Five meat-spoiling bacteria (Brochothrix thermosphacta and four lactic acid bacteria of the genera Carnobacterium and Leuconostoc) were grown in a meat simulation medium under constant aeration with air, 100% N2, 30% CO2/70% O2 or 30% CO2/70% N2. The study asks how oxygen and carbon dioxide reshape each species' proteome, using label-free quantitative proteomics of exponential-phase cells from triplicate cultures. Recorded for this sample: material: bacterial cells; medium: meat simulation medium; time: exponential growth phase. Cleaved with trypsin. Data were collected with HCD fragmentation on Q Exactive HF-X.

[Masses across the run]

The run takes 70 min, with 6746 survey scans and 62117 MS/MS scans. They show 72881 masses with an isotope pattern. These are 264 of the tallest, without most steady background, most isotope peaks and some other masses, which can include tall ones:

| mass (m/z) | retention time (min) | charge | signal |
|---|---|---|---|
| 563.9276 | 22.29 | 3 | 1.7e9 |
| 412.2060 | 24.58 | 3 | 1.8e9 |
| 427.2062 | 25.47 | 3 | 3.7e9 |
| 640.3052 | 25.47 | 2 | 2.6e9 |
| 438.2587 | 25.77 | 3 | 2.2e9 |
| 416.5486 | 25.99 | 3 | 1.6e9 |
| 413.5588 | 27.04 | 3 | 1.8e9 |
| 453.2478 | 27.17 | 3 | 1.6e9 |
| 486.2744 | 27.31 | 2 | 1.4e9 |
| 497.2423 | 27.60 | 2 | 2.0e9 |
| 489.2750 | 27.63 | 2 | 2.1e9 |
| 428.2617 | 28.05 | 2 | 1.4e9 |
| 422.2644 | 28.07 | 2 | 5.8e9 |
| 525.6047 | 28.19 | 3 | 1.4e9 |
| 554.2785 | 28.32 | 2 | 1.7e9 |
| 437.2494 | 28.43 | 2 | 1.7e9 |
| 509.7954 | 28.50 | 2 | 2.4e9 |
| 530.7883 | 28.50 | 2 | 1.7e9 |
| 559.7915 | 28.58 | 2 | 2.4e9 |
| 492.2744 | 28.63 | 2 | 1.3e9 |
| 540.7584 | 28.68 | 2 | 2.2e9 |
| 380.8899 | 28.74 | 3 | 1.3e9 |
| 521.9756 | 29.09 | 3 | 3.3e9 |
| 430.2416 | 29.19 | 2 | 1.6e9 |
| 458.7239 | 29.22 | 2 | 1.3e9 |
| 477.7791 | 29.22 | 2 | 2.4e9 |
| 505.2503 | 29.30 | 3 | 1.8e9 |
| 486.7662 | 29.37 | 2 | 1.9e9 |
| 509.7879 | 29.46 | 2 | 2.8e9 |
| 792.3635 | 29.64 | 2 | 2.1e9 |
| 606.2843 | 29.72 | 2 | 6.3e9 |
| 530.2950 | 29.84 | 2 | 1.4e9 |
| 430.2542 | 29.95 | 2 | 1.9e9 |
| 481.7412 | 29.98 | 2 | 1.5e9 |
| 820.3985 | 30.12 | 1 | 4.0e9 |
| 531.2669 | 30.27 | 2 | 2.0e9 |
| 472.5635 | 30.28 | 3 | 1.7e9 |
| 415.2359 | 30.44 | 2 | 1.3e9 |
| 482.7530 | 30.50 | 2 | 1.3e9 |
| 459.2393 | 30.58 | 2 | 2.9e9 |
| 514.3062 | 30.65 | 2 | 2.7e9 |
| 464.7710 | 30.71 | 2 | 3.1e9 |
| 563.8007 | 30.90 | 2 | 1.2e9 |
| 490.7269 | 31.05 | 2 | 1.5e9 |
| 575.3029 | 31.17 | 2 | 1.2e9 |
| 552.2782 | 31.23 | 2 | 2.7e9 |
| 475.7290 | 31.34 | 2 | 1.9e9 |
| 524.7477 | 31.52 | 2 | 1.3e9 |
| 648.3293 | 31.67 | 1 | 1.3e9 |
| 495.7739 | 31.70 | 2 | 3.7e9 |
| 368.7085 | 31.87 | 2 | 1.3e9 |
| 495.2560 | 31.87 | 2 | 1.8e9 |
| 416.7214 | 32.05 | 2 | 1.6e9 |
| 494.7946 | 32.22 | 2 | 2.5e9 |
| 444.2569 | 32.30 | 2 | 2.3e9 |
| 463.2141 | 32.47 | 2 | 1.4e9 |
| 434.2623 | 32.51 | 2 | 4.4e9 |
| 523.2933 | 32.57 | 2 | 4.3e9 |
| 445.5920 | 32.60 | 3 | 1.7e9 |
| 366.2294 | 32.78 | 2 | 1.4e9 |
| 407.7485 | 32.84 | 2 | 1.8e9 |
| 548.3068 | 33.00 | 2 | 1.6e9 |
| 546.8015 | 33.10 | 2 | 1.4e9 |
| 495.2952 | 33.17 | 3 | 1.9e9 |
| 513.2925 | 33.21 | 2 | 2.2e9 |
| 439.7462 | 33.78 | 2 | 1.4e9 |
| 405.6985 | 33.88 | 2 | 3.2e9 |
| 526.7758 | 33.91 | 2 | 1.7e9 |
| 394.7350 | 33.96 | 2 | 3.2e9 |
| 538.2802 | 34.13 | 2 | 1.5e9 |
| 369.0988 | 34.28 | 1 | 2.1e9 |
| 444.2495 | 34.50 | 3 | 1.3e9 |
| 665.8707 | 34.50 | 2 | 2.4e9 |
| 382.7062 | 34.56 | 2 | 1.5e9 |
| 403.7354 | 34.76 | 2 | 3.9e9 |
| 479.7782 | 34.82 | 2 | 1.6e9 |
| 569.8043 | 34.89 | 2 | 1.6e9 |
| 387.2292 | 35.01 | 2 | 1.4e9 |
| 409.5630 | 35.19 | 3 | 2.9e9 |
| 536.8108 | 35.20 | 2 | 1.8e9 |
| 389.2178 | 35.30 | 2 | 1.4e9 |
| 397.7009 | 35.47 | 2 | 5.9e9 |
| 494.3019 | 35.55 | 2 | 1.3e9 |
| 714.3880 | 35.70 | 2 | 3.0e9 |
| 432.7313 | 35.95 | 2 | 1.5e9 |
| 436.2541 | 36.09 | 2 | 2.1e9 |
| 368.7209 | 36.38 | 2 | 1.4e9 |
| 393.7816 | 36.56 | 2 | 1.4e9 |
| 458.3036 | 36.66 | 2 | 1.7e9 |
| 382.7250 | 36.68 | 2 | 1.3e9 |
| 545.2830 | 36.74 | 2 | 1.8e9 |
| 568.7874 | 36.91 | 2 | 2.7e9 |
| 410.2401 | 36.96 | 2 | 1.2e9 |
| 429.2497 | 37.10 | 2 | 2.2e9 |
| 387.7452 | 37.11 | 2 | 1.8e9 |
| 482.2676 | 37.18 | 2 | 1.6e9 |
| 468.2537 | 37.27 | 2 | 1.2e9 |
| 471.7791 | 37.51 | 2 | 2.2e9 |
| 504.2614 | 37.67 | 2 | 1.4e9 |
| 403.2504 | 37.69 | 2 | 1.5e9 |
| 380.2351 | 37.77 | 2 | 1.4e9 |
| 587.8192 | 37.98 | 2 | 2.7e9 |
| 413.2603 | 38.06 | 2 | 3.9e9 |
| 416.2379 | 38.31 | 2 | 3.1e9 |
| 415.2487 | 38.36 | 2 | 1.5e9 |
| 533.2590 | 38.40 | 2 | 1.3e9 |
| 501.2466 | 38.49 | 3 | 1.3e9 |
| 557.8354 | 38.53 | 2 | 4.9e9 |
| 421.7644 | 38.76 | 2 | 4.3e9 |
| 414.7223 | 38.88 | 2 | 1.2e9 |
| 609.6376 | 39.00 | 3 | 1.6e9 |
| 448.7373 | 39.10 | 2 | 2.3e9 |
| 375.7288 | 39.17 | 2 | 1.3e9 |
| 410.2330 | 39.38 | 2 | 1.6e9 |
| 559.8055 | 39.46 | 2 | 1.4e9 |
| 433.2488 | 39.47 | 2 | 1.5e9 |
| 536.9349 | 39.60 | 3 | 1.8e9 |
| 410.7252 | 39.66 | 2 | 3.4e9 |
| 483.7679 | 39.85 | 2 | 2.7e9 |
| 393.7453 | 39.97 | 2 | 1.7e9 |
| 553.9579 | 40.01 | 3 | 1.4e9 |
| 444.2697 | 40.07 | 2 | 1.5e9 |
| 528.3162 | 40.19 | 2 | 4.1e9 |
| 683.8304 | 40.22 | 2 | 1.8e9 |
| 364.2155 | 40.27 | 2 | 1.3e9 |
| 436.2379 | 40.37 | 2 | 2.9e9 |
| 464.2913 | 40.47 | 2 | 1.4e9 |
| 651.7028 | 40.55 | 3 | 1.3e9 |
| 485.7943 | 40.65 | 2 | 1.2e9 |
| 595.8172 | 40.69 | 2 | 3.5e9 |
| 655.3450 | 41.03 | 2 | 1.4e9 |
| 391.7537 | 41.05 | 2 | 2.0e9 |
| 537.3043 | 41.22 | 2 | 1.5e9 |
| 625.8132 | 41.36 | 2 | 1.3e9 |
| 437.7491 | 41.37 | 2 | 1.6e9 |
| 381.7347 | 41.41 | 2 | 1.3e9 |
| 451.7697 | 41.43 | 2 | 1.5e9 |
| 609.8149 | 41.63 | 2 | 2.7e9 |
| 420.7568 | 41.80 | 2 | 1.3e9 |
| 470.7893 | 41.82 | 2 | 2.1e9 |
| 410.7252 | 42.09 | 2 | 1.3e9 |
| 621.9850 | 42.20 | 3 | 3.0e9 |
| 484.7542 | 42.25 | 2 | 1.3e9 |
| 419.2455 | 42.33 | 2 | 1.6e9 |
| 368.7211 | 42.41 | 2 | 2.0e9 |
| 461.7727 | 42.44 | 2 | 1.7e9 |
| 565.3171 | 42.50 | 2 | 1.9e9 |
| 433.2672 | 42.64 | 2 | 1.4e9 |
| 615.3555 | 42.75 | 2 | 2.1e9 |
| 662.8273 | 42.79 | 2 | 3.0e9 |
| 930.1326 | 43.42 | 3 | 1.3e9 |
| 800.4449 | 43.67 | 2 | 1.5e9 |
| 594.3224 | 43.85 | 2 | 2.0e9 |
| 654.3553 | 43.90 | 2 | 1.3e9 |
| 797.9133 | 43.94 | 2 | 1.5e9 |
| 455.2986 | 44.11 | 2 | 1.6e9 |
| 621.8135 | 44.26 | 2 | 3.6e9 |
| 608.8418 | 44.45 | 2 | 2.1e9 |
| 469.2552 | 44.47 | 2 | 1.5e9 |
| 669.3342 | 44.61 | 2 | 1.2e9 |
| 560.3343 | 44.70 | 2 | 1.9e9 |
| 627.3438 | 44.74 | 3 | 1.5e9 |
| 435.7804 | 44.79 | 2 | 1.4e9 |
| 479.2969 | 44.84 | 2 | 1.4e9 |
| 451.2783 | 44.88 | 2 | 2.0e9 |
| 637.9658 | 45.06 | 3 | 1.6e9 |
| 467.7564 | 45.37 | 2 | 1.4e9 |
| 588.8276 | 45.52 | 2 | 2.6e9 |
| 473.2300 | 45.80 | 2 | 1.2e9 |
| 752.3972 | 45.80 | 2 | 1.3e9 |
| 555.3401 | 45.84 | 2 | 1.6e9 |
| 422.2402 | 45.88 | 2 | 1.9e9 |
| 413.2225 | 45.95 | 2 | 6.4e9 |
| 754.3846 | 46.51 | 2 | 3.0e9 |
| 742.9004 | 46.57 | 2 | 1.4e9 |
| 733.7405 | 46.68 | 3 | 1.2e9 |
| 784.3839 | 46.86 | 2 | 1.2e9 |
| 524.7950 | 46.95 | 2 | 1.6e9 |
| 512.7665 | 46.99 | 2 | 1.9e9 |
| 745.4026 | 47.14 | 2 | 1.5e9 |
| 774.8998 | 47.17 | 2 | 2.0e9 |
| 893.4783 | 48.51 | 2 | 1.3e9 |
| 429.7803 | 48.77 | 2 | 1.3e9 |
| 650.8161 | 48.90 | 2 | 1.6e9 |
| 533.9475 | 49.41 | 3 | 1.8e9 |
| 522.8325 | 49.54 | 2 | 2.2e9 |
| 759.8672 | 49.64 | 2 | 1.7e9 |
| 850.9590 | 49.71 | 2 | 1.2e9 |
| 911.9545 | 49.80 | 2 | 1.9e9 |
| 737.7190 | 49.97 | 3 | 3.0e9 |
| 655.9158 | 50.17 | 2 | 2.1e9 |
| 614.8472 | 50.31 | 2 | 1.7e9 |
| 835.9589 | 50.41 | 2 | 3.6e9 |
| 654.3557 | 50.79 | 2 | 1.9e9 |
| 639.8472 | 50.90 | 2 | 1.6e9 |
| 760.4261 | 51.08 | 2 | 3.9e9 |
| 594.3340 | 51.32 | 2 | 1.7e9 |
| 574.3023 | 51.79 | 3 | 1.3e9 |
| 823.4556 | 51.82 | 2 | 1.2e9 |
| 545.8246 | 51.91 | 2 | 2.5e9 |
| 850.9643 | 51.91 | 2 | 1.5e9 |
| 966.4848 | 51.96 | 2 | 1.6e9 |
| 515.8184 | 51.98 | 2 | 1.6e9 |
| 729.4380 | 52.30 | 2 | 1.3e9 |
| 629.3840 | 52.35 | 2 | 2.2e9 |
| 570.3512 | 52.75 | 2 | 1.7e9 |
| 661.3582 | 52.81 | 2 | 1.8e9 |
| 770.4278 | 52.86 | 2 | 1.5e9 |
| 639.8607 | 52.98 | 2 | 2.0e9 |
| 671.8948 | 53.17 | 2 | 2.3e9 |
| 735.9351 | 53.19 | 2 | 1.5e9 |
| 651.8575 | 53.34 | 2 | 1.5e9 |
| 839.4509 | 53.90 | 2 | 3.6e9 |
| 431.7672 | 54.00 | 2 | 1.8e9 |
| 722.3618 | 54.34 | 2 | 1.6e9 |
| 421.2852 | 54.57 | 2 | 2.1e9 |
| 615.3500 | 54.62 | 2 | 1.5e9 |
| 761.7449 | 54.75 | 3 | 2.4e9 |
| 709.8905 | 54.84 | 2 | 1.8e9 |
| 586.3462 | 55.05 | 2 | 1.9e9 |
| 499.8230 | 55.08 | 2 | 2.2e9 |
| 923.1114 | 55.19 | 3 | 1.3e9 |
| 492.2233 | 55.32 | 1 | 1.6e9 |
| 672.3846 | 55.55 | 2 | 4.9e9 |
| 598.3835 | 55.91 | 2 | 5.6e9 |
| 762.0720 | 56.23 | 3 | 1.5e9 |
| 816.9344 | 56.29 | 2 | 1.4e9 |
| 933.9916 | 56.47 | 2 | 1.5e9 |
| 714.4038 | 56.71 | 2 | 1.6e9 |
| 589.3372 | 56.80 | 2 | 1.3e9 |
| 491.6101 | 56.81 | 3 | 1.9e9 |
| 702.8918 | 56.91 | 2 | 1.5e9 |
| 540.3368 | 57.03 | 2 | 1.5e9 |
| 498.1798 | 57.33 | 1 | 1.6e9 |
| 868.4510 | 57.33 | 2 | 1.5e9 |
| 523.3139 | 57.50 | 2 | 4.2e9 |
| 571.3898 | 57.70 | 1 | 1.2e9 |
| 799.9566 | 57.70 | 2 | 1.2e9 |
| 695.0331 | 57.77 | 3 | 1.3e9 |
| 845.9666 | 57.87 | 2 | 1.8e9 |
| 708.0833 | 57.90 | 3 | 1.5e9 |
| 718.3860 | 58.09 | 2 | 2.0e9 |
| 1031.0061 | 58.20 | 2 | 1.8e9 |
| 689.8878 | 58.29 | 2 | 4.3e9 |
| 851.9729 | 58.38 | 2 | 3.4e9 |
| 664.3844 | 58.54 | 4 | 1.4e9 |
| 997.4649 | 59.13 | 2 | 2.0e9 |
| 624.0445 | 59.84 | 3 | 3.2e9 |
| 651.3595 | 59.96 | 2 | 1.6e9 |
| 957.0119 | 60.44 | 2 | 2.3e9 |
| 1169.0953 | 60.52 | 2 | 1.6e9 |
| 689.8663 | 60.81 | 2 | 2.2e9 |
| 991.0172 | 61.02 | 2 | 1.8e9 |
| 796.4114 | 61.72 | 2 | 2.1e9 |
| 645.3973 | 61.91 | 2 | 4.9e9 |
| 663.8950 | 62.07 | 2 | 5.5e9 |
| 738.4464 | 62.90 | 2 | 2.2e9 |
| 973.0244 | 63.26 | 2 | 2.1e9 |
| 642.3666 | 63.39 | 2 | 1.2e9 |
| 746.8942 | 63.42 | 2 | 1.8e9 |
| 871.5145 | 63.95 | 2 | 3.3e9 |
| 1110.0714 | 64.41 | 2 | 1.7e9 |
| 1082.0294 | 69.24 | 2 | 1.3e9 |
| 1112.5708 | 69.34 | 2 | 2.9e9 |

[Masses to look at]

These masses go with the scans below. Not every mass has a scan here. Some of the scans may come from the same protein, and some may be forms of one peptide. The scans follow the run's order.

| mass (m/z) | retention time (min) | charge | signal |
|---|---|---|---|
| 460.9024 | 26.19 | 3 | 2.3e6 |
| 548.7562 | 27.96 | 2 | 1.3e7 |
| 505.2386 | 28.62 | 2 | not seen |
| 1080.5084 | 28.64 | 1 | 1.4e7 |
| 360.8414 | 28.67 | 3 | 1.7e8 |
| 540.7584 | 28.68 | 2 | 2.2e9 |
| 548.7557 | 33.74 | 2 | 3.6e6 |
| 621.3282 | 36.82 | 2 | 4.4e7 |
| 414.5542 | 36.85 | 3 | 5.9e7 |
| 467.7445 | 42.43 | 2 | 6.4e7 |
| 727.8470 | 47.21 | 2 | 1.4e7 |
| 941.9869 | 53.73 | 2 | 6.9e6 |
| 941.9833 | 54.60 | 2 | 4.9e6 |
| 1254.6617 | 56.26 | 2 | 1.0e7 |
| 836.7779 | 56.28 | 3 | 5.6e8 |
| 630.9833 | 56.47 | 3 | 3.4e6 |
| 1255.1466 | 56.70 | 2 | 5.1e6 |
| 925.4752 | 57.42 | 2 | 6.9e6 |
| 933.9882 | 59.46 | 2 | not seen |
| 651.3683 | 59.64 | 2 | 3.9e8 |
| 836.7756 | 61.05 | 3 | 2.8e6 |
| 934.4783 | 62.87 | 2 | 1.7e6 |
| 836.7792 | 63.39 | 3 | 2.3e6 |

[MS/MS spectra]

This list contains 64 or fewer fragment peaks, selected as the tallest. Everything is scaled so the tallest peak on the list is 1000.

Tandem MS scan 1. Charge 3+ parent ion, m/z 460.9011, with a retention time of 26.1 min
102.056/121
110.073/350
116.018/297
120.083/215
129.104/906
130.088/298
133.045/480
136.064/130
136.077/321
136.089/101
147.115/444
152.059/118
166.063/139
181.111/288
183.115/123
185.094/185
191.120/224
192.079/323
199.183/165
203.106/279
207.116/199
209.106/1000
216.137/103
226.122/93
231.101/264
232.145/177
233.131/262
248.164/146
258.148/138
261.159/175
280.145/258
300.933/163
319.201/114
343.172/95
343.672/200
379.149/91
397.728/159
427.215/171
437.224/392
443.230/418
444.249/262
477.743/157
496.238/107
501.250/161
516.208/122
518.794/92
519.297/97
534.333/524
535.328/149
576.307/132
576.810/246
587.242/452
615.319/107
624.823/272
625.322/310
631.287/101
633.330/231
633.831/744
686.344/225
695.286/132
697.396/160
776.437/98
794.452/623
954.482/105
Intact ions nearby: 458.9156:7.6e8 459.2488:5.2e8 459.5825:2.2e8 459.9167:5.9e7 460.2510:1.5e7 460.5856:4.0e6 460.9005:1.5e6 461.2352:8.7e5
Likeliest peptide: AHAFC(+57.02)PYSKATK
Assignment confidence: high, 99%
Peak annotations: 209.11 (b2) | 129.10 (y1-H2O) | 794.45 (y7) | 534.33 (y5) | 133.05 (imm. C(cam)) | 587.24 (b5) | 147.12 (y1) | 437.22 (y11³⁺) | 110.07 (imm. H) | 136.08 (imm. Y) | 130.09 (y1-NH3) | 181.11 (a2) | 280.15 (b3) | 120.08 (imm. F) | 427.22 (b4) | 697.40 (y6) | 397.73 (y7²⁺) | 477.74 (y8²⁺) | 248.16 (y2) | 516.21 (int HAFC(+57.02)) | 319.20 (y3) | 954.48 (y8) | 776.44 (y7-H2O) | 379.15 (int AFC(+57.02))

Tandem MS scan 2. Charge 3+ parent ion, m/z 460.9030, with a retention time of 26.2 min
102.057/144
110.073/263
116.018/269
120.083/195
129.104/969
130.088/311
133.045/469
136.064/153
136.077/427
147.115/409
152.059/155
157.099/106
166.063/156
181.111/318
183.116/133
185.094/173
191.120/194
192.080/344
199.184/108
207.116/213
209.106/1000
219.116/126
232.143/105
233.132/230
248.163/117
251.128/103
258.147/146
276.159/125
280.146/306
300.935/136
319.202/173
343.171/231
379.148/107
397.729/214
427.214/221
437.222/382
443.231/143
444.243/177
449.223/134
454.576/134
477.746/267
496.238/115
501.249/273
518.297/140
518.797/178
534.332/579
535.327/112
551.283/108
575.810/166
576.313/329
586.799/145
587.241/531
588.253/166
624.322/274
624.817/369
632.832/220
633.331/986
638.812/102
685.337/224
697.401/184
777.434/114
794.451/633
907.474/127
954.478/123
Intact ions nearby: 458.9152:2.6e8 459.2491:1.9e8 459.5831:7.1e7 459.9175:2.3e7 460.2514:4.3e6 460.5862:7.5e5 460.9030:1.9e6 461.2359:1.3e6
Same precursor as scan 1 and at about the same time. Recurring here: that scan's y3, y5, y6, y7, y7²⁺, y8, y8²⁺ and y11³⁺.
Likeliest peptide: AHAFC(+57.02)PYSKATK
Assignment confidence: high, 99%
Peak annotations: 209.11 (b2) | 129.10 (y1-H2O) | 794.45 (y7) | 534.33 (y5) | 133.05 (imm. C(cam)) | 136.08 (imm. Y) | 147.12 (y1) | 437.22 (y11³⁺) | 181.11 (a2) | 130.09 (y1-NH3) | 280.15 (b3) | 477.75 (y8²⁺) | 110.07 (imm. H) | 427.21 (b4) | 397.73 (y7²⁺) | 120.08 (imm. F) | 697.40 (y6) | 319.20 (y3) | 586.80 (y10²⁺) | 954.48 (y8) | 248.16 (y2) | 551.28 (y9²⁺) | 379.15 (int AFC(+57.02))

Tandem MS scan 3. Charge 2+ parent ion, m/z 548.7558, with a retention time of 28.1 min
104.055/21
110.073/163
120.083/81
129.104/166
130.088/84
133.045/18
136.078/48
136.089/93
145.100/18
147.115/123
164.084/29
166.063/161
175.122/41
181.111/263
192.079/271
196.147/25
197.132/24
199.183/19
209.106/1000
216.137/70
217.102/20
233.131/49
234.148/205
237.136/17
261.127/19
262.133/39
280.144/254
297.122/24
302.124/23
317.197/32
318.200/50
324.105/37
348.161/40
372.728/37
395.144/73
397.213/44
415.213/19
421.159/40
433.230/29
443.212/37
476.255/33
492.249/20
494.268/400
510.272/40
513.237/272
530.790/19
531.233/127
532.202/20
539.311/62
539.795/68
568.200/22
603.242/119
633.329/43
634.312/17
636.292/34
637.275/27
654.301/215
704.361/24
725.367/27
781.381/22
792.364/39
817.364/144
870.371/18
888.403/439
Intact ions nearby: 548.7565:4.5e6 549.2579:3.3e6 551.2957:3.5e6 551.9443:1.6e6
Likeliest peptide: none found

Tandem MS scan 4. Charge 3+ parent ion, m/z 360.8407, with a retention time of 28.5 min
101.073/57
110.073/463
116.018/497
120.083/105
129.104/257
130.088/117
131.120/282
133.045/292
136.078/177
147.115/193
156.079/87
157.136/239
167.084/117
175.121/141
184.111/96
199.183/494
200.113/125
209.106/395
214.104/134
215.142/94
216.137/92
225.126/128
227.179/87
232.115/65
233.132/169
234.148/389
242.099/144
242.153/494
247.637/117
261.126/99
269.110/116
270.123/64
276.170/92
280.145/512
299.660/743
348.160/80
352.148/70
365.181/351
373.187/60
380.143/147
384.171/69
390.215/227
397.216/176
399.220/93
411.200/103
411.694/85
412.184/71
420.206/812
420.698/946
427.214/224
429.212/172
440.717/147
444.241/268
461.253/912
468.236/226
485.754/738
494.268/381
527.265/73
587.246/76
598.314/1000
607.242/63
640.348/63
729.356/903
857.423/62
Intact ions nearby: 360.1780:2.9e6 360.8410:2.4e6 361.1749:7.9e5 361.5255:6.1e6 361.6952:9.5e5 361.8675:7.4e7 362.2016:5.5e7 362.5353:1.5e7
Relative to scan 1, the neutral mass is about 300.18 Da lighter. Recurring here: that scan's b2, b3, b4, b5 and y1. Shifted by that mass, divided by the ion's charge: scan 1's y5 to 234.15 (y2 here), y6 to 397.22 (y3 here), y7 to 494.27 (y4 here), y7²⁺ to 247.64 (y4²⁺ here).
Likeliest peptide: AHAFC(+57.02)PYSK
Assignment confidence: high, 99%
Peak annotations: 280.15 (b3) | 110.07 (imm. H) | 209.11 (b2) | 234.15 (y2) | 494.27 (y4) | 133.05 (imm. C(cam)) | 129.10 (y1-H2O) | 427.21 (b4) | 147.12 (y1) | 136.08 (imm. Y) | 397.22 (y3) | 130.09 (y1-NH3) | 247.64 (y4²⁺) | 120.08 (imm. F) | 399.22 (a4) | 216.14 (y2-H2O) | 348.16 (int PYS) | 587.25 (b5)

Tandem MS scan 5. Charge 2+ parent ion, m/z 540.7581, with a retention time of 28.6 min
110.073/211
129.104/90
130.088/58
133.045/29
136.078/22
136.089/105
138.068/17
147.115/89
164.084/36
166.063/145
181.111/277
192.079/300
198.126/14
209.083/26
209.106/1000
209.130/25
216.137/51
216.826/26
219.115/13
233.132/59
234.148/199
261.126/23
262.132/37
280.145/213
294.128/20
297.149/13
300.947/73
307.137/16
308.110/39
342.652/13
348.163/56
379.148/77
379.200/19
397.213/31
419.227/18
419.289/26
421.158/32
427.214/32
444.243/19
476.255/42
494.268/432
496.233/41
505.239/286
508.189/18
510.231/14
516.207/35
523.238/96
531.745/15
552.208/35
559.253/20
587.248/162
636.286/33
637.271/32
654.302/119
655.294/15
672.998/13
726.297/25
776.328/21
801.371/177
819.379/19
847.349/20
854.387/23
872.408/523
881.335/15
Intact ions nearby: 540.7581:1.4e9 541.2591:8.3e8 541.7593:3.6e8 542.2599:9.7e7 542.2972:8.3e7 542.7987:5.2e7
Same neutral mass as scan 4, at another charge and at about the same time. Shared peaks include that scan's b2, b3, b4, b5, y1, y2, y3 and y4.
Likeliest peptide: AHAFC(+57.02)PYSK
Assignment confidence: high, 99%
Peak annotations: 209.11 (b2) | 872.41 (y7) | 494.27 (y4) | 505.24 (y8²⁺) | 181.11 (a2) | 280.15 (b3) | 110.07 (imm. H) | 234.15 (y2) | 801.37 (y6) | 587.25 (b5) | 654.30 (y5) | 129.10 (y1-H2O) | 147.12 (y1) | 379.15 (int AFC(+57.02)) | 233.13 (int PY-CO) | 130.09 (y1-NH3) | 348.16 (int PYS) | 216.14 (y2-H2O) | 476.26 (y4-H2O) | 496.23 (y8-H2O²⁺) | 308.11 (int FC(+57.02)) | 262.13 (b3-H2O) | 516.21 (int HAFC(+57.02)) | 636.29 (y5-H2O) | 421.16 (int C(+57.02)PY) | 427.21 (b4) | 637.27 (y5-NH3) | 397.21 (y3) | 133.05 (imm. C(cam)) | 261.13 (int PY) | 136.08 (imm. Y) | 559.25 (a5) | 294.13 (b5²⁺) | 379.20 (y3-H2O) | 342.65 (b6²⁺) | 219.12 (int AF)

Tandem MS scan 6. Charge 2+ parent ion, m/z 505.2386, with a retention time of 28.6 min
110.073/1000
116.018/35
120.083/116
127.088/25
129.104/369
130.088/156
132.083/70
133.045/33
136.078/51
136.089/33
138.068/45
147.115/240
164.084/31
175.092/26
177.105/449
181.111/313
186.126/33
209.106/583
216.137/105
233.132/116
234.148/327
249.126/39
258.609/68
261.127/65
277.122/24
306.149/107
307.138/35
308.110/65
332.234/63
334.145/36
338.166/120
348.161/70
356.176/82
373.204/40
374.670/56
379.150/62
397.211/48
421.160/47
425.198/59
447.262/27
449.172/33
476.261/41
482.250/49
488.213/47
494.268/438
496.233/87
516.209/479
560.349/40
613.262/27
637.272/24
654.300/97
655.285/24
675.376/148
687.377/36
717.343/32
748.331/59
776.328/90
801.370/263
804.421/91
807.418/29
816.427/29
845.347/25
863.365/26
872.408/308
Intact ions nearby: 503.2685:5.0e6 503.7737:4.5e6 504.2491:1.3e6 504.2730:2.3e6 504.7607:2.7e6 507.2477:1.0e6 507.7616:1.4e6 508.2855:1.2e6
Against scan 4, the neutral mass is about 71.04 Da lighter. The peaks in common include scan 4's y1, y2, y3 and y4. Shifted by that mass: that scan's b3 to 209.11 (b2 here), b4 to 356.18 (b3 here), b5 to 516.21 (b4 here).
Likeliest peptide: HAFC(+57.02)PYSK
Assignment confidence: high, 99%
Peak annotations: 110.07 (imm. H) | 209.11 (b2) | 516.21 (b4) | 494.27 (y4) | 129.10 (y1-H2O) | 234.15 (y2) | 181.11 (a2) | 872.41 (y7) | 801.37 (y6) | 147.12 (y1) | 130.09 (y1-NH3) | 338.17 (b3-H2O) | 233.13 (int PY-CO) | 120.08 (imm. F) | 216.14 (y2-H2O) | 654.30 (y5) | 776.33 (b6) | 496.23 (p-H2O²⁺) | 356.18 (b3) | 348.16 (int PYS) | 258.61 (b4²⁺) | 261.13 (int PY) | 308.11 (int FC(+57.02)) | 379.15 (int AFC(+57.02)) | 748.33 (a6) | 136.08 (imm. Y) | 397.21 (y3) | 421.16 (int C(+57.02)PY) | 488.21 (a4) | 476.26 (y4-H2O) | 307.14 (b5²⁺) | 133.05 (imm. C(cam)) | 613.26 (b5) | 863.37 (b7) | 845.35 (b7-H2O) | 637.27 (y5-NH3)

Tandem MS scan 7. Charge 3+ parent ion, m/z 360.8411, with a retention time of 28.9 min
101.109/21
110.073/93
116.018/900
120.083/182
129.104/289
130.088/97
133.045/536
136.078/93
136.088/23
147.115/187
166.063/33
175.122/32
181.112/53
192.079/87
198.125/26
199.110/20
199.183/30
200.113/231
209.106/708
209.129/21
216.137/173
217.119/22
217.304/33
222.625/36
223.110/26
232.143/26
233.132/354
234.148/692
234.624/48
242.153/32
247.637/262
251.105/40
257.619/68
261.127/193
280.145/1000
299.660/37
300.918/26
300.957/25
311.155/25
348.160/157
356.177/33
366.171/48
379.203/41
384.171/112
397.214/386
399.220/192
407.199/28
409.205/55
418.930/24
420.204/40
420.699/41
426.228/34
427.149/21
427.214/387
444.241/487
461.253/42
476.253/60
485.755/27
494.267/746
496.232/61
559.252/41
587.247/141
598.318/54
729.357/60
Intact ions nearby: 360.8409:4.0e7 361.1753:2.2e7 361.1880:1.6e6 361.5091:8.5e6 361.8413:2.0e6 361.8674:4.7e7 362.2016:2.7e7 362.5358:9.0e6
The same neutral mass as scan 5, in a different charge state and at about the same time. The peaks in common include that scan's b2, b3, b4, b5, y1, y2, y3 and y4.
Likeliest peptide: AHAFC(+57.02)PYSK
Assignment confidence: high, 99%
Peak annotations: 280.15 (b3) | 494.27 (y4) | 209.11 (b2) | 234.15 (y2) | 133.05 (imm. C(cam)) | 427.21 (b4) | 397.21 (y3) | 233.13 (int PY-CO) | 129.10 (y1-H2O) | 247.64 (y4²⁺) | 261.13 (int PY) | 399.22 (a4) | 147.12 (y1) | 120.08 (imm. F) | 216.14 (y2-H2O) | 348.16 (int PYS) | 587.25 (b5) | 130.09 (y1-NH3) | 136.08 (imm. Y) | 110.07 (imm. H) | 496.23 (y8-H2O²⁺) | 476.25 (y4-H2O) | 409.21 (b4-H2O) | 181.11 (a2) | 379.20 (y3-H2O) | 559.25 (a5) | 251.11 (int YS) | 356.18 (int HAF) | 223.11 (int YS-CO) | 217.12 (y2-NH3) | 101.11 (imm. K) | 199.11 (y3²⁺)

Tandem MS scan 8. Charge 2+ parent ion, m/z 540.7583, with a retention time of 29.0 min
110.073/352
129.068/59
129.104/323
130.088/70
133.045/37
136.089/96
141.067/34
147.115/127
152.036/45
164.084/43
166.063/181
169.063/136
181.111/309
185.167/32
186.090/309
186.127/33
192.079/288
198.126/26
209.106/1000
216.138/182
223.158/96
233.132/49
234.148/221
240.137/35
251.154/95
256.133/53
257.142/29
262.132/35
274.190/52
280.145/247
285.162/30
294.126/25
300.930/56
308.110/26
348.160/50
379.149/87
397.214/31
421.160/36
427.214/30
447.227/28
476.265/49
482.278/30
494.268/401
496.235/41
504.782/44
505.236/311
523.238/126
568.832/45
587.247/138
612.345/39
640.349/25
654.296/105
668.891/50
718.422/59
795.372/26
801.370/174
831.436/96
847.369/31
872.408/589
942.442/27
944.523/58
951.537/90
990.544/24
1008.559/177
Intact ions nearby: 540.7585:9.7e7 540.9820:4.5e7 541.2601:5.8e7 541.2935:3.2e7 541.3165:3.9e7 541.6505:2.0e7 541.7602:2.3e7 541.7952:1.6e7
The same precursor as scan 5 and at about the same time. Shared peaks include that scan's y1, y2, y3, y4, y5, y6, y7 and y8²⁺.
Likeliest peptide: AHAFC(+57.02)PYSK
Assignment confidence: high, 99%
Peak annotations: 209.11 (b2) | 872.41 (y7) | 494.27 (y4) | 110.07 (imm. H) | 129.10 (y1-H2O) | 505.24 (y8²⁺) | 181.11 (a2) | 280.15 (b3) | 234.15 (y2) | 216.14 (y2-H2O) | 801.37 (y6) | 587.25 (b5) | 147.12 (y1) | 654.30 (y5) | 379.15 (int AFC(+57.02)) | 130.09 (y1-NH3) | 348.16 (int PYS) | 496.24 (y8-H2O²⁺) | 133.05 (imm. C(cam)) | 421.16 (int C(+57.02)PY) | 262.13 (b3-H2O) | 397.21 (y3) | 847.37 (b7) | 427.21 (b4) | 308.11 (int FC(+57.02)) | 294.13 (b5²⁺)

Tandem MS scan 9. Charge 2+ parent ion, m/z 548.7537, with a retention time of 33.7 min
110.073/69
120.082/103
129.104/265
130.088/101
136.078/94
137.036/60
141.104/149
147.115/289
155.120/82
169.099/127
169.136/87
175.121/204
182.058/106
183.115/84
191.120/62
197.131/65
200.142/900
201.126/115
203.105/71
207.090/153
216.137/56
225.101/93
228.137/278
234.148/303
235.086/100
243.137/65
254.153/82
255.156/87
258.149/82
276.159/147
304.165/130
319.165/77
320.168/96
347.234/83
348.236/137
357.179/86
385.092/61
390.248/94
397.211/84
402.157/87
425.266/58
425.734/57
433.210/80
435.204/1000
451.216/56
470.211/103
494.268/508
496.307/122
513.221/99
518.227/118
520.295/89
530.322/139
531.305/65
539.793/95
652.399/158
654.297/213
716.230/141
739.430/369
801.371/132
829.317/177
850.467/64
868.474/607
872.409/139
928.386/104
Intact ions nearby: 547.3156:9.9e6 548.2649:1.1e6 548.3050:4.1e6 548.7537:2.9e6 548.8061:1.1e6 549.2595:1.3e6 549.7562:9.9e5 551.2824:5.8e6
Relative to scan 8, this peptide measures about 15.99 Da heavier. Recurring here: that scan's y1, y2, y3, y4, y5, y6 and y7. Shifted by that mass: that scan's b2 to 225.10.
Likeliest peptide: AH(+15.99)AFC(+57.02)PYSK
Assignment confidence: medium, 75%
Peak annotations: 494.27 (y4) | 234.15 (y2) | 147.12 (y1) | 129.10 (y1-H2O) | 654.30 (y5) | 207.09 (b2-H2O) | 872.41 (y7) | 801.37 (y6) | 120.08 (imm. F) | 130.09 (y1-NH3) | 136.08 (imm. Y) | 225.10 (b2) | 397.21 (y3) | 110.07 (imm. H) | 216.14 (y2-H2O)

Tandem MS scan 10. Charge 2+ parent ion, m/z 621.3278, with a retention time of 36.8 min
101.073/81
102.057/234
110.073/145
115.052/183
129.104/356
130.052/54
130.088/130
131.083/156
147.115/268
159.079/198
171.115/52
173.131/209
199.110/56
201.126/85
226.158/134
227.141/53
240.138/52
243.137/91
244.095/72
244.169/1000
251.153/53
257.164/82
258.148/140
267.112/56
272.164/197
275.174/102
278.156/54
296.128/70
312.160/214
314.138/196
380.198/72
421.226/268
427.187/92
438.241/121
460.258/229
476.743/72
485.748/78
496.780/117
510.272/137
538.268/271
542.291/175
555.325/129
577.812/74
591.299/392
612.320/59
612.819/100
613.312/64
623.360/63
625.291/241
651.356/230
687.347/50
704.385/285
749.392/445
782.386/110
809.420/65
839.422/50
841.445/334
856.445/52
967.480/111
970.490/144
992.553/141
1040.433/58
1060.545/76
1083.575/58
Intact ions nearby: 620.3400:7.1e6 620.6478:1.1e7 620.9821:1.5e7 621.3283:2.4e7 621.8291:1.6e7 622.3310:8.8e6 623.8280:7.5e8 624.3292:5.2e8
Likeliest peptide: SALEHIMGQQK
Assignment confidence: high, 99%
Peak annotations: 244.17 (a3) | 591.30 (y5) | 129.10 (y1-H2O) | 841.45 (y7) | 704.39 (y6) | 538.27 (b5) | 147.12 (y1) | 421.23 (y7²⁺) | 102.06 (imm. E) | 651.36 (b6) | 460.26 (y4) | 159.08 (b2) | 272.16 (b3) | 542.29 (y9²⁺) | 131.08 (a2) | 110.07 (imm. H) | 970.49 (y8) | 258.15 (y2-NH3) | 510.27 (a5) | 130.09 (y1-NH3) | 967.48 (b9) | 275.17 (y2) | 612.82 (p-NH3²⁺) | 243.14 (int LE) | 257.16 (y2-H2O) | 101.07 (imm. Q) | 485.75 (y8²⁺) | 577.81 (y10²⁺) | 476.74 (y8-H2O²⁺) | 380.20 (int LEH) | 623.36 (a6) | 612.32 (p-H2O²⁺) | 1083.58 (y9) | 267.11 (int EH) | 251.15 (int HI) | 839.42 (b8)

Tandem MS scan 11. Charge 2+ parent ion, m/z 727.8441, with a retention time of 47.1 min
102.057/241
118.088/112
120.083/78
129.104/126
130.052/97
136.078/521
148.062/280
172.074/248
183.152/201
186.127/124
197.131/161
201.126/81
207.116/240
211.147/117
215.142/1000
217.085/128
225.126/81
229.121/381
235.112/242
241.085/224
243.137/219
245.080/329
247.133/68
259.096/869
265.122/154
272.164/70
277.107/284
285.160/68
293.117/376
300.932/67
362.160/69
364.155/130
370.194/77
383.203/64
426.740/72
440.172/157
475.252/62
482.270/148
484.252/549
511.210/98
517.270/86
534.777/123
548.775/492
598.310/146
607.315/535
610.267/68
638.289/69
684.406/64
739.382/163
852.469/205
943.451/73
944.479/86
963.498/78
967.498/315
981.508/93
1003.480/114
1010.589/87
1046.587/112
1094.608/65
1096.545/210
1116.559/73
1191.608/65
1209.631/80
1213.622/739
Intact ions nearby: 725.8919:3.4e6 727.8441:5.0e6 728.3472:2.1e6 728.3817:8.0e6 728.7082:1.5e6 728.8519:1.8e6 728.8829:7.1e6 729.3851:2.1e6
Likeliest peptide: GNIDSSVTAVAYEE
Assignment confidence: high, 99%
Peak annotations: 259.10 (y2-H2O) | 136.08 (imm. Y) | 277.11 (y2) | 148.06 (y1) | 172.07 (b2) | 102.06 (imm. E) | 440.17 (y3) | 364.16 (int AYE) | 511.21 (y4) | 130.05 (y1-H2O) | 944.48 (b10) | 272.16 (int VTA) | 285.16 (b3)
Apparently also in the isolation window: EIPLNREEIDEV, charge 2, m/z 728.38; its peaks: 118.09 (y1) | 243.14 (b2) | 247.13 (y2) | 362.16 (y3) | 852.47 (b7) | 981.51 (b8) | 1003.48 (y8) | 1209.63 (b10) | 1213.62 (y10)

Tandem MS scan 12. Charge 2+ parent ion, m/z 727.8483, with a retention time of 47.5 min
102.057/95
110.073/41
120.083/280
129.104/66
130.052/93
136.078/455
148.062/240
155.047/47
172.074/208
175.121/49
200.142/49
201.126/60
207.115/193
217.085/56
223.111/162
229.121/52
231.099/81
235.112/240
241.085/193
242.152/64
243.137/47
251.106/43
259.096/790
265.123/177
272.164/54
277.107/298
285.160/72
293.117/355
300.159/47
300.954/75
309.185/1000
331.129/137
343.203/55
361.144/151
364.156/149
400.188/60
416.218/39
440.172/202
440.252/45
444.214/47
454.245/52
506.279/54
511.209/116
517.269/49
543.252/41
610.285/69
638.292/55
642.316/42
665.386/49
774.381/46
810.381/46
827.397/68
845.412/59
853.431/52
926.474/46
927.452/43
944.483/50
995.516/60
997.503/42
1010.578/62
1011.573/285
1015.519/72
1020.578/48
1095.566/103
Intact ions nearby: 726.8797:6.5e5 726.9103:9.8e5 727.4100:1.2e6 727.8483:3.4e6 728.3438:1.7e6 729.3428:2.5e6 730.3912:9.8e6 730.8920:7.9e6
Same precursor as scan 11 and at about the same time. The peaks in common include scan 11's b2, b3, b10, y1, y2, y3 and y4.
Likeliest peptide: GNIDSSVTAVAYEE
Assignment confidence: high, 99%
Peak annotations: 259.10 (y2-H2O) | 136.08 (imm. Y) | 277.11 (y2) | 148.06 (y1) | 172.07 (b2) | 440.17 (y3) | 364.16 (int AYE) | 511.21 (y4) | 102.06 (imm. E) | 130.05 (y1-H2O) | 1015.52 (b11) | 285.16 (b3) | 610.29 (y5) | 827.40 (b9-H2O) | 242.15 (int AVA) | 400.19 (b4) | 845.41 (b9) | 343.20 (int TAVA) | 272.16 (int VTA) | 944.48 (b10) | 155.05 (b2-NH3) | 926.47 (b10-H2O) | 927.45 (b10-NH3) | 997.50 (b11-H2O)

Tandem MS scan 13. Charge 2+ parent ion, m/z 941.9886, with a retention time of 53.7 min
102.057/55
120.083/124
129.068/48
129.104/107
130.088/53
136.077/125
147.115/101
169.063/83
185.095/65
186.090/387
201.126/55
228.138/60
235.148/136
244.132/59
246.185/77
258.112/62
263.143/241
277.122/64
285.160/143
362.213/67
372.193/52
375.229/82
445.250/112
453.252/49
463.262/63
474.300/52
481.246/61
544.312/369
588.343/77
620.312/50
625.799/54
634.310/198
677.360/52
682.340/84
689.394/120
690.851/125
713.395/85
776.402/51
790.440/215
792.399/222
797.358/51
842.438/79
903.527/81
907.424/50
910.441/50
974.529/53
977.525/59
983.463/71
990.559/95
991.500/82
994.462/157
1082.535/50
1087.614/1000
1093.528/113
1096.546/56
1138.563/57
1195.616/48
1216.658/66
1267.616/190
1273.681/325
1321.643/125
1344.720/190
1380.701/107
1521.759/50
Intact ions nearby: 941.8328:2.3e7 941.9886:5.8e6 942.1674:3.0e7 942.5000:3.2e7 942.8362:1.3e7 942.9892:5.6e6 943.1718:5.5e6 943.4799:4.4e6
Likeliest peptide: unknown

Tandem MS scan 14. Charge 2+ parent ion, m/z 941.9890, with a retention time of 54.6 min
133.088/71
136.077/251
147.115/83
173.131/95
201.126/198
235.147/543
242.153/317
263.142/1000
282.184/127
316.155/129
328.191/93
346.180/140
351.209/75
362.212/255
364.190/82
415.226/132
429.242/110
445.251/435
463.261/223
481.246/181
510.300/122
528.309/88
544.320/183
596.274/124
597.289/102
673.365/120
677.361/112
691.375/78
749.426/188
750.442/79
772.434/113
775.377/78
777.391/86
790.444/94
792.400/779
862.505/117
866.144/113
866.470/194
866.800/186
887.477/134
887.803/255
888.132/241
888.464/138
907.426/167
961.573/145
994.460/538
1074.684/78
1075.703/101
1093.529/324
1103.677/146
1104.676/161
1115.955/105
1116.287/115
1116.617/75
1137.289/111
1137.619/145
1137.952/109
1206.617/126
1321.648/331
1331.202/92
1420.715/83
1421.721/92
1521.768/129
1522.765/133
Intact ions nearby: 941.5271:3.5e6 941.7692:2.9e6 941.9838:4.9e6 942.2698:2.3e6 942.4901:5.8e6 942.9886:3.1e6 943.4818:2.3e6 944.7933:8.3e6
Likeliest peptide: unknown

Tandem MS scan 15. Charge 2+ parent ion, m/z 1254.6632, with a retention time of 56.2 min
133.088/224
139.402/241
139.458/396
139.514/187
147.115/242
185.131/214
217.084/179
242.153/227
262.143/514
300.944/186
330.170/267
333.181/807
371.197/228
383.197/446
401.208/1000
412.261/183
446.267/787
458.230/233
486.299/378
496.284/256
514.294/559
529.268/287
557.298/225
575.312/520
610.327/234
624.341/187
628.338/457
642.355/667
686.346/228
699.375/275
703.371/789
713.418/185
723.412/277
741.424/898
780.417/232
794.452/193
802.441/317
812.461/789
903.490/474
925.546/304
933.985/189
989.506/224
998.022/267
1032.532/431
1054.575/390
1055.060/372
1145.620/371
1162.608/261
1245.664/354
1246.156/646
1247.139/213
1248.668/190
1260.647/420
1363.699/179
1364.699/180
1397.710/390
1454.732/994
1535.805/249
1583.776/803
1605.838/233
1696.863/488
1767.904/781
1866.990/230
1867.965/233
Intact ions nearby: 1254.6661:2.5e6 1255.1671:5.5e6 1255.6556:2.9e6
Likeliest peptide: LASEIQVAIEGHDLETVQELADK
Assignment confidence: high, 99%
Peak annotations: 401.21 (b4) | 1454.73 (y13) | 741.42 (b7) | 333.18 (y3) | 1583.78 (y14) | 703.37 (y6) | 812.46 (b8) | 446.27 (y4) | 1767.90 (y16) | 642.36 (b6) | 1246.16 (p-NH3²⁺) | 514.29 (b5) | 575.31 (y5) | 262.14 (y2) | 1696.86 (y15) | 903.49 (y8) | 383.20 (b4-H2O) | 1032.53 (y9) | 1260.65 (y11) | 1397.71 (y12) | 486.30 (a5) | 1145.62 (y10) | 1245.66 (p-H2O²⁺) | 802.44 (y7) | 925.55 (b9) | 723.41 (b7-H2O) | 330.17 (int SEI) | 998.02 (y18²⁺) | 1162.61 (y21²⁺) | 496.28 (b5-H2O) | 147.12 (y1) | 458.23 (int SEIQ) | 1605.84 (b15) | 371.20 (int EIQ) | 686.35 (y6-NH3) | 242.15 (int IQ) | 557.30 (y5-H2O) | 989.51 (y18-NH3²⁺) | 185.13 (b2) | 794.45 (b8-H2O) | 1248.67 (b12) | 933.99 (y17²⁺) | 624.34 (b6-H2O) | 412.26 (int IQVA) | 1364.70 (b13 13C) | 217.08 (int SE) | 1363.70 (b13)

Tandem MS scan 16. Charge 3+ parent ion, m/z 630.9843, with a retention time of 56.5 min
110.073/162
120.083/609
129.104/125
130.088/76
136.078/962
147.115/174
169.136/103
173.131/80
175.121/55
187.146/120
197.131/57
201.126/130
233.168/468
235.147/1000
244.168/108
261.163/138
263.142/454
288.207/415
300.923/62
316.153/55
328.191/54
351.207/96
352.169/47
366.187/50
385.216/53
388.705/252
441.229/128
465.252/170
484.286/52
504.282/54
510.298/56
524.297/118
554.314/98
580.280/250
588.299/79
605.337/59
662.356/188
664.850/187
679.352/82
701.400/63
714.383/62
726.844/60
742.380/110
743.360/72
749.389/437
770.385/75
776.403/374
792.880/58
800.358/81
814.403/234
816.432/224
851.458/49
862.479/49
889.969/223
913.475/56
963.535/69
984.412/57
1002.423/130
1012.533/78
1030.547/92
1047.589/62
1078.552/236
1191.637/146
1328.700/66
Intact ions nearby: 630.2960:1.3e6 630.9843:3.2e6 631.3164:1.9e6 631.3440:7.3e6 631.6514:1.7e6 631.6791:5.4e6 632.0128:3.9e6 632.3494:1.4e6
Likeliest peptide: VYVTVDLVSDPVDNGFK + an aluminium ion in place of three protons (+23.958 Da) (site open)
Assignment confidence: fairly high, 90%
Peak annotations: 235.15 (a2) | 136.08 (imm. Y) | 120.08 (imm. F) | 263.14 (b2) | 776.40 (y7) | 388.71 (y7²⁺) | 580.28 (y5) | 147.12 (y1) | 465.25 (y4) | 1002.42 (y9) | 201.13 (int VT) | 129.10 (y1-H2O) | 169.14 (int PV-CO) | 351.21 (y3) | 679.35 (y6) | 173.13 (int VT-CO) | 130.09 (y1-NH3) | 984.41 (y9-H2O) | 197.13 (int PV) | 316.15 (int TVD) | 328.19 (int VDL)

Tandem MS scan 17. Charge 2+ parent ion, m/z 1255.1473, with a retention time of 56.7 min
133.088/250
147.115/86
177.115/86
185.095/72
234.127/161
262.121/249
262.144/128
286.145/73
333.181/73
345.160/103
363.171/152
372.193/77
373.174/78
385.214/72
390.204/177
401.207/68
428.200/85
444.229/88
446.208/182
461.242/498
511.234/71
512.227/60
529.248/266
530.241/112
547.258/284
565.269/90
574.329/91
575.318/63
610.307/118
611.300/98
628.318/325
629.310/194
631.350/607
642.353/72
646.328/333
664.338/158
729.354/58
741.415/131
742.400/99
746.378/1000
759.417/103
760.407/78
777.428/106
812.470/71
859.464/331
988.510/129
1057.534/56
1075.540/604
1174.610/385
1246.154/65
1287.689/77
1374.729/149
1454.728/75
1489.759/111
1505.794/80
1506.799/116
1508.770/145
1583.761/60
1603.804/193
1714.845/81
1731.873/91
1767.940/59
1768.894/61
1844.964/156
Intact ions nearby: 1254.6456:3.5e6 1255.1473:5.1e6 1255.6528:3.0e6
Likeliest peptide: LASEIQVAIEGHDLETVQELADK isolated at M+1
Assignment confidence: low, 55%
Peak annotations: 741.42 (b7) | 262.14 (y2) | 147.12 (y1) | 1454.73 (y13) | 333.18 (y3) | 642.35 (b6) | 812.47 (b8) | 401.21 (b4) | 1246.15 (p-NH3²⁺) | 575.32 (y5) | 1583.76 (y14)

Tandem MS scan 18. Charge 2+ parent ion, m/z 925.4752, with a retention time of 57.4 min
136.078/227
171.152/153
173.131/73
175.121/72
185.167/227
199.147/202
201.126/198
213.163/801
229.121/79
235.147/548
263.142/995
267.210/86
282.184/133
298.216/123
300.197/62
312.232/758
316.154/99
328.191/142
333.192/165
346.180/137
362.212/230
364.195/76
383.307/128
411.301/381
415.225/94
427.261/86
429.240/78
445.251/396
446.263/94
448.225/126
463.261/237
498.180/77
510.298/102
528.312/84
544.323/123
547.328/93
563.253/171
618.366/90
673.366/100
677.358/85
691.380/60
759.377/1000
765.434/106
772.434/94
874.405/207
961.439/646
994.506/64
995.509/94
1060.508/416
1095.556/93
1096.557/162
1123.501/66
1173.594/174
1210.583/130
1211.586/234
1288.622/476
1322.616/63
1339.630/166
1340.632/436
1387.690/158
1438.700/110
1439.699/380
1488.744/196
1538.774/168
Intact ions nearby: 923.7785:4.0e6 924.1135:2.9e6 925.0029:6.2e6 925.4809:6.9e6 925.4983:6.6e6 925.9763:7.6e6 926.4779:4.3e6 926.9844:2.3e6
Likeliest peptide: VYVTVDLVSDPVDN(-17.03)GFK
Assignment confidence: medium, 70%
Peak annotations: 759.38 (y7) | 263.14 (b2) | 213.16 (int LV) | 961.44 (y9) | 235.15 (a2) | 1288.62 (y12) | 1060.51 (y10) | 445.25 (b4-H2O) | 463.26 (b4) | 362.21 (b3) | 136.08 (imm. Y) | 185.17 (int LV-CO) | 874.41 (y8) | 201.13 (int VT) | 1488.74 (y14) | 1173.59 (y11) | 563.25 (y5) | 1387.69 (y13) | 328.19 (int VDL) | 282.18 (int VTV-H2O) | 448.23 (y4) | 544.32 (b5-H2O) | 316.15 (int TVD) | 772.43 (b7-H2O) | 415.23 (int VTVD) | 427.26 (int VDLV) | 677.36 (b6) | 229.12 (int DL) | 429.24 (int TVDL) | 173.13 (int VT-CO) | 300.20 (int VTV)

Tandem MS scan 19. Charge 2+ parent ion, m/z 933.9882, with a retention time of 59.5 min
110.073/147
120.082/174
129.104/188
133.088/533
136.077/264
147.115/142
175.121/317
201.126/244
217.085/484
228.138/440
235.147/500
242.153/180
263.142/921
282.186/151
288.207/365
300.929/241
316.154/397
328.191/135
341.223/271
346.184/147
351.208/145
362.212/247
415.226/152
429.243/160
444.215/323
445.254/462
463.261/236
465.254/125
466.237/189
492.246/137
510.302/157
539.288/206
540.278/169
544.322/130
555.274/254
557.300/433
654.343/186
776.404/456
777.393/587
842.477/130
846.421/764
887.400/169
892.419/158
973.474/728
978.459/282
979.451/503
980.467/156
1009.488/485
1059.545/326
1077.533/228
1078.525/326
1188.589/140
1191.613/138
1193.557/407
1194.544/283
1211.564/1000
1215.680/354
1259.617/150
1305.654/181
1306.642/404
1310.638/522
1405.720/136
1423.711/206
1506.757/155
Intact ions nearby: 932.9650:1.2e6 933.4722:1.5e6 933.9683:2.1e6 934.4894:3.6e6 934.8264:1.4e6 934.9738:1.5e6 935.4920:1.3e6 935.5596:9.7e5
Compared with scan 16, the neutral mass is about 23.97 Da lighter. Shared peaks include scan 16's b2, y1, y3, y4 and y7. Shifted by that mass: scan 16's y9 to 978.46.
Likeliest peptide: VYVTVDLVSDPVDNGFK
Assignment confidence: high, 99%
Peak annotations: 263.14 (b2) | 235.15 (a2) | 445.25 (b4-H2O) | 776.40 (y7) | 316.15 (int TVD) | 978.46 (y9) | 136.08 (imm. Y) | 362.21 (b3) | 463.26 (b4) | 1077.53 (y10) | 129.10 (y1-H2O) | 1305.65 (y12) | 120.08 (imm. F) | 429.24 (int TVDL) | 415.23 (int VTVD) | 351.21 (y3) | 147.12 (y1) | 328.19 (int VDL) | 544.32 (b5-H2O) | 465.25 (y4)

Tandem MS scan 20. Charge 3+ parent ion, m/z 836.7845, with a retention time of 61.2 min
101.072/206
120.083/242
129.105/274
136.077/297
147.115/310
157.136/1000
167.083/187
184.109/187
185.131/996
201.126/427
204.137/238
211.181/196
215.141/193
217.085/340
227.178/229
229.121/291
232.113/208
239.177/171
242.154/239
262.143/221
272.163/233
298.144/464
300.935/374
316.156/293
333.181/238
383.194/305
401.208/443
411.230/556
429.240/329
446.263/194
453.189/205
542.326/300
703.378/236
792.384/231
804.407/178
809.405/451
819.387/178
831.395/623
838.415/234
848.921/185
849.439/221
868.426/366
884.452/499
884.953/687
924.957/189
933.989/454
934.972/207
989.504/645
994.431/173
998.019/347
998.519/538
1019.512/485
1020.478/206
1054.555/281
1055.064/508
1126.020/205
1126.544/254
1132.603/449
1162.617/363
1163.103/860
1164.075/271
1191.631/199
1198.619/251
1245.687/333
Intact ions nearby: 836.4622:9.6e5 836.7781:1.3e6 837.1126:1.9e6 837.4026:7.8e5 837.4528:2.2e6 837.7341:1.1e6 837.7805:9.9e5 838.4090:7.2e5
The same neutral mass as scan 15, at another charge, but 5 min later. The peaks in common include scan 15's b4, y1, y2, y3, y4, y6, y17²⁺ and y18²⁺.
Likeliest peptide: LASEIQVAIEGHDLETVQELADK
Assignment confidence: fairly high, 90%
Peak annotations: 157.14 (a2) | 185.13 (b2) | 884.95 (y16²⁺ 13C) | 989.50 (y18-NH3²⁺) | 998.52 (y18²⁺ 13C) | 1055.06 (y19²⁺ 13C) | 884.45 (y16²⁺) | 933.99 (y17²⁺) | 401.21 (b4) | 998.02 (y18²⁺) | 429.24 (y4-NH3) | 147.12 (y1) | 383.19 (b4-H2O) | 316.16 (y3-NH3) | 1054.56 (y19²⁺) | 129.11 (y1-H2O) | 333.18 (y3) | 703.38 (y6) | 272.16 (b3) | 792.38 (y14²⁺) | 262.14 (y2) | 101.07 (imm. Q) | 446.26 (y4) | 848.92 (y15²⁺)
Apparently also in the isolation window: DISIILNTTLENAEK, charge 2, m/z 837.46; its peaks: 229.12 (b2) | 542.33 (b5) | 1019.51 (y9) | 1132.60 (y10) | 1245.69 (y11)

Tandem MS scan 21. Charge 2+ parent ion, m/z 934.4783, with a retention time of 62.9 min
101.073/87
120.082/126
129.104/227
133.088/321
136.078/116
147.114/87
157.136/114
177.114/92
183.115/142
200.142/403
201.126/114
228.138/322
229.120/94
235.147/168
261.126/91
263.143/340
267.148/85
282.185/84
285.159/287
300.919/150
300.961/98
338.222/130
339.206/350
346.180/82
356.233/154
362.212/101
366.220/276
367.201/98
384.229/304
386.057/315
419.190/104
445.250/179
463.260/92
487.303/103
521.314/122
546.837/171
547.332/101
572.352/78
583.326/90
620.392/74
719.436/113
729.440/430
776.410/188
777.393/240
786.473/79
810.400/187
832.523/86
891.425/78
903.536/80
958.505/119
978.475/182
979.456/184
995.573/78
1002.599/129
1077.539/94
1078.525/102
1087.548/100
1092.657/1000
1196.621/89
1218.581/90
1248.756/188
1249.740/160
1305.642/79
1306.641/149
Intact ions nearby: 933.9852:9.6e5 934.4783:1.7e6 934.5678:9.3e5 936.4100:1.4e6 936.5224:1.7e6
Against scan 19, this peptide measures about 0.98 Da heavier. The peaks in common include scan 19's b2, b3, b4 and y1. Moved by the same mass: scan 19's y7 to 777.39, y9 to 979.46, y10 to 1078.53, y12 to 1306.64.
Likeliest peptide: VYVTVDLVSDPVDN(+0.98)GFK
Assignment confidence: low, 60%
Peak annotations: 263.14 (b2) | 777.39 (y7) | 129.10 (y1-H2O) | 979.46 (y9) | 445.25 (b4-H2O) | 235.15 (a2) | 1306.64 (y12) | 120.08 (imm. F) | 136.08 (imm. Y) | 1078.53 (y10) | 362.21 (b3) | 463.26 (b4) | 147.11 (y1)

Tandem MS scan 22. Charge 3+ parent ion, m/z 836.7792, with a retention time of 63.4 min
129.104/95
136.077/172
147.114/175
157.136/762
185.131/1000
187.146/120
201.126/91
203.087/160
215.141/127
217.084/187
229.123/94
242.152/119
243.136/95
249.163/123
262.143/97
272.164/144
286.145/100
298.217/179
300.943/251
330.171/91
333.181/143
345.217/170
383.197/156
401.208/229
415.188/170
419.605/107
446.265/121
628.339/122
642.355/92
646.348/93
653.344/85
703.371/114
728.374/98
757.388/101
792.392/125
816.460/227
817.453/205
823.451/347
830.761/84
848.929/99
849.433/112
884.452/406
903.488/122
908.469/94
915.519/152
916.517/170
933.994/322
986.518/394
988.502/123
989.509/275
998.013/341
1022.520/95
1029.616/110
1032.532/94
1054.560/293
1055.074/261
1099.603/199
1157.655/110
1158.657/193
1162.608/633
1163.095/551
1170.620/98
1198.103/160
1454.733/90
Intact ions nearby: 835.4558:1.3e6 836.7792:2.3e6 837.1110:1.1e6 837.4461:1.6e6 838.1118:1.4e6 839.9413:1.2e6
The same neutral mass as scan 15, in a different charge state, but 7 min later. The peaks in common include scan 15's y4, y6, y8, y9, y13, y17²⁺, y18²⁺ and y21²⁺.
Likeliest peptide: LASEIQVAIEGHDLETVQELADK
Assignment confidence: high, 99%
Peak annotations: 185.13 (b2) | 157.14 (a2) | 1162.61 (y21²⁺) | 884.45 (y16²⁺) | 998.01 (y18²⁺) | 933.99 (y17²⁺) | 1054.56 (y19²⁺) | 989.51 (y18-NH3²⁺) | 401.21 (b4) | 217.08 (int SE) | 147.11 (y1) | 383.20 (b4-H2O) | 272.16 (b3) | 333.18 (y3) | 215.14 (int EI-CO) | 792.39 (y14²⁺) | 903.49 (y8) | 446.27 (y4) | 242.15 (int IQ) | 703.37 (y6) | 849.43 (y15²⁺ 13C) | 848.93 (y15²⁺) | 262.14 (y2) | 129.10 (y1-H2O) | 243.14 (int EI) | 229.12 (int DL) | 1032.53 (y9) | 642.36 (b6) | 201.13 (int TV) | 330.17 (int SEI) | 1454.73 (y13)

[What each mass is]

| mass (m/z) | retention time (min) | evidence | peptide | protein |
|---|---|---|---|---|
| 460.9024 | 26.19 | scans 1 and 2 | AHAFC(+57.02)PYSKATK | Organic hydroperoxide resistance protein (A0A2R7ZW27) |
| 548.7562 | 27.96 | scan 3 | unknown | - |
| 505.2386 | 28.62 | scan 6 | HAFC(+57.02)PYSK | Organic hydroperoxide resistance protein (A0A2R7ZW27) |
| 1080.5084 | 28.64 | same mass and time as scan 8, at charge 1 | AHAFC(+57.02)PYSK | Organic hydroperoxide resistance protein (A0A2R7ZW27) |
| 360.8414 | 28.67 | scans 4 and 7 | AHAFC(+57.02)PYSK | Organic hydroperoxide resistance protein (A0A2R7ZW27) |
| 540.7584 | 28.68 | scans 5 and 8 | AHAFC(+57.02)PYSK | Organic hydroperoxide resistance protein (A0A2R7ZW27) |
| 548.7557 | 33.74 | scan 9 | AH(+15.99)AFC(+57.02)PYSK (uncertain) | Organic hydroperoxide resistance protein (A0A2R7ZW27), if the peptide is right |
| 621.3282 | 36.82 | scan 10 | SALEHIMGQQK | Organic hydroperoxide resistance protein (A0A2R7ZW27) |
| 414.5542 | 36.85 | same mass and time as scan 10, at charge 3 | SALEHIMGQQK | Organic hydroperoxide resistance protein (A0A2R7ZW27) |
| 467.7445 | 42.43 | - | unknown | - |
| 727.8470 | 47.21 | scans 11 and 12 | GNIDSSVTAVAYEE | Organic hydroperoxide resistance protein (A0A2R7ZW27) |
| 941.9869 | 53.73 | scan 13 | unknown | - |
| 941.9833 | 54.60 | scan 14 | unknown | - |
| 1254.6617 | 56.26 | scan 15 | LASEIQVAIEGHDLETVQELADK | Organic hydroperoxide resistance protein (A0A2R7ZW27) |
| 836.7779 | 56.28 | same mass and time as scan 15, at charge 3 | LASEIQVAIEGHDLETVQELADK | Organic hydroperoxide resistance protein (A0A2R7ZW27) |
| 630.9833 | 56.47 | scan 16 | VYVTVDLVSDPVDNGFK, carrying an aluminium ion in place of three protons (+23.958 Da) at an undetermined site | Organic hydroperoxide resistance protein (A0A2R7ZW27) |
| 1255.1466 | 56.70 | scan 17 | LASEIQVAIEGHDLETVQELADK isolated at M+1 (uncertain) | Organic hydroperoxide resistance protein (A0A2R7ZW27), if the peptide is right |
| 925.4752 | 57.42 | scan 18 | VYVTVDLVSDPVDN(-17.03)GFK (uncertain) | Organic hydroperoxide resistance protein (A0A2R7ZW27), if the peptide is right |
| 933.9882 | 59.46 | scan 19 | VYVTVDLVSDPVDNGFK | Organic hydroperoxide resistance protein (A0A2R7ZW27) |
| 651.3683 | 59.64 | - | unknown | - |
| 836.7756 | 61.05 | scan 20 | LASEIQVAIEGHDLETVQELADK | Organic hydroperoxide resistance protein (A0A2R7ZW27) |
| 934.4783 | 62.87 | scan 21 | VYVTVDLVSDPVDN(+0.98)GFK (uncertain) | Organic hydroperoxide resistance protein (A0A2R7ZW27), if the peptide is right |
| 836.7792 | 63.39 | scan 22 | LASEIQVAIEGHDLETVQELADK | Organic hydroperoxide resistance protein (A0A2R7ZW27) |

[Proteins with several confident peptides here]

- Scans 1, 2, 4, 5, 6, 7, 8, 10, 11, 12, 15, 16, 19, 20 and 22: 7 peptides of Organic hydroperoxide resistance protein (CKN69_08825, A0A2R7ZW27). These scans cover residues 62-72 and 79-144 of its 144 residues. Scans 9, 17, 18 and 21 may belong here too.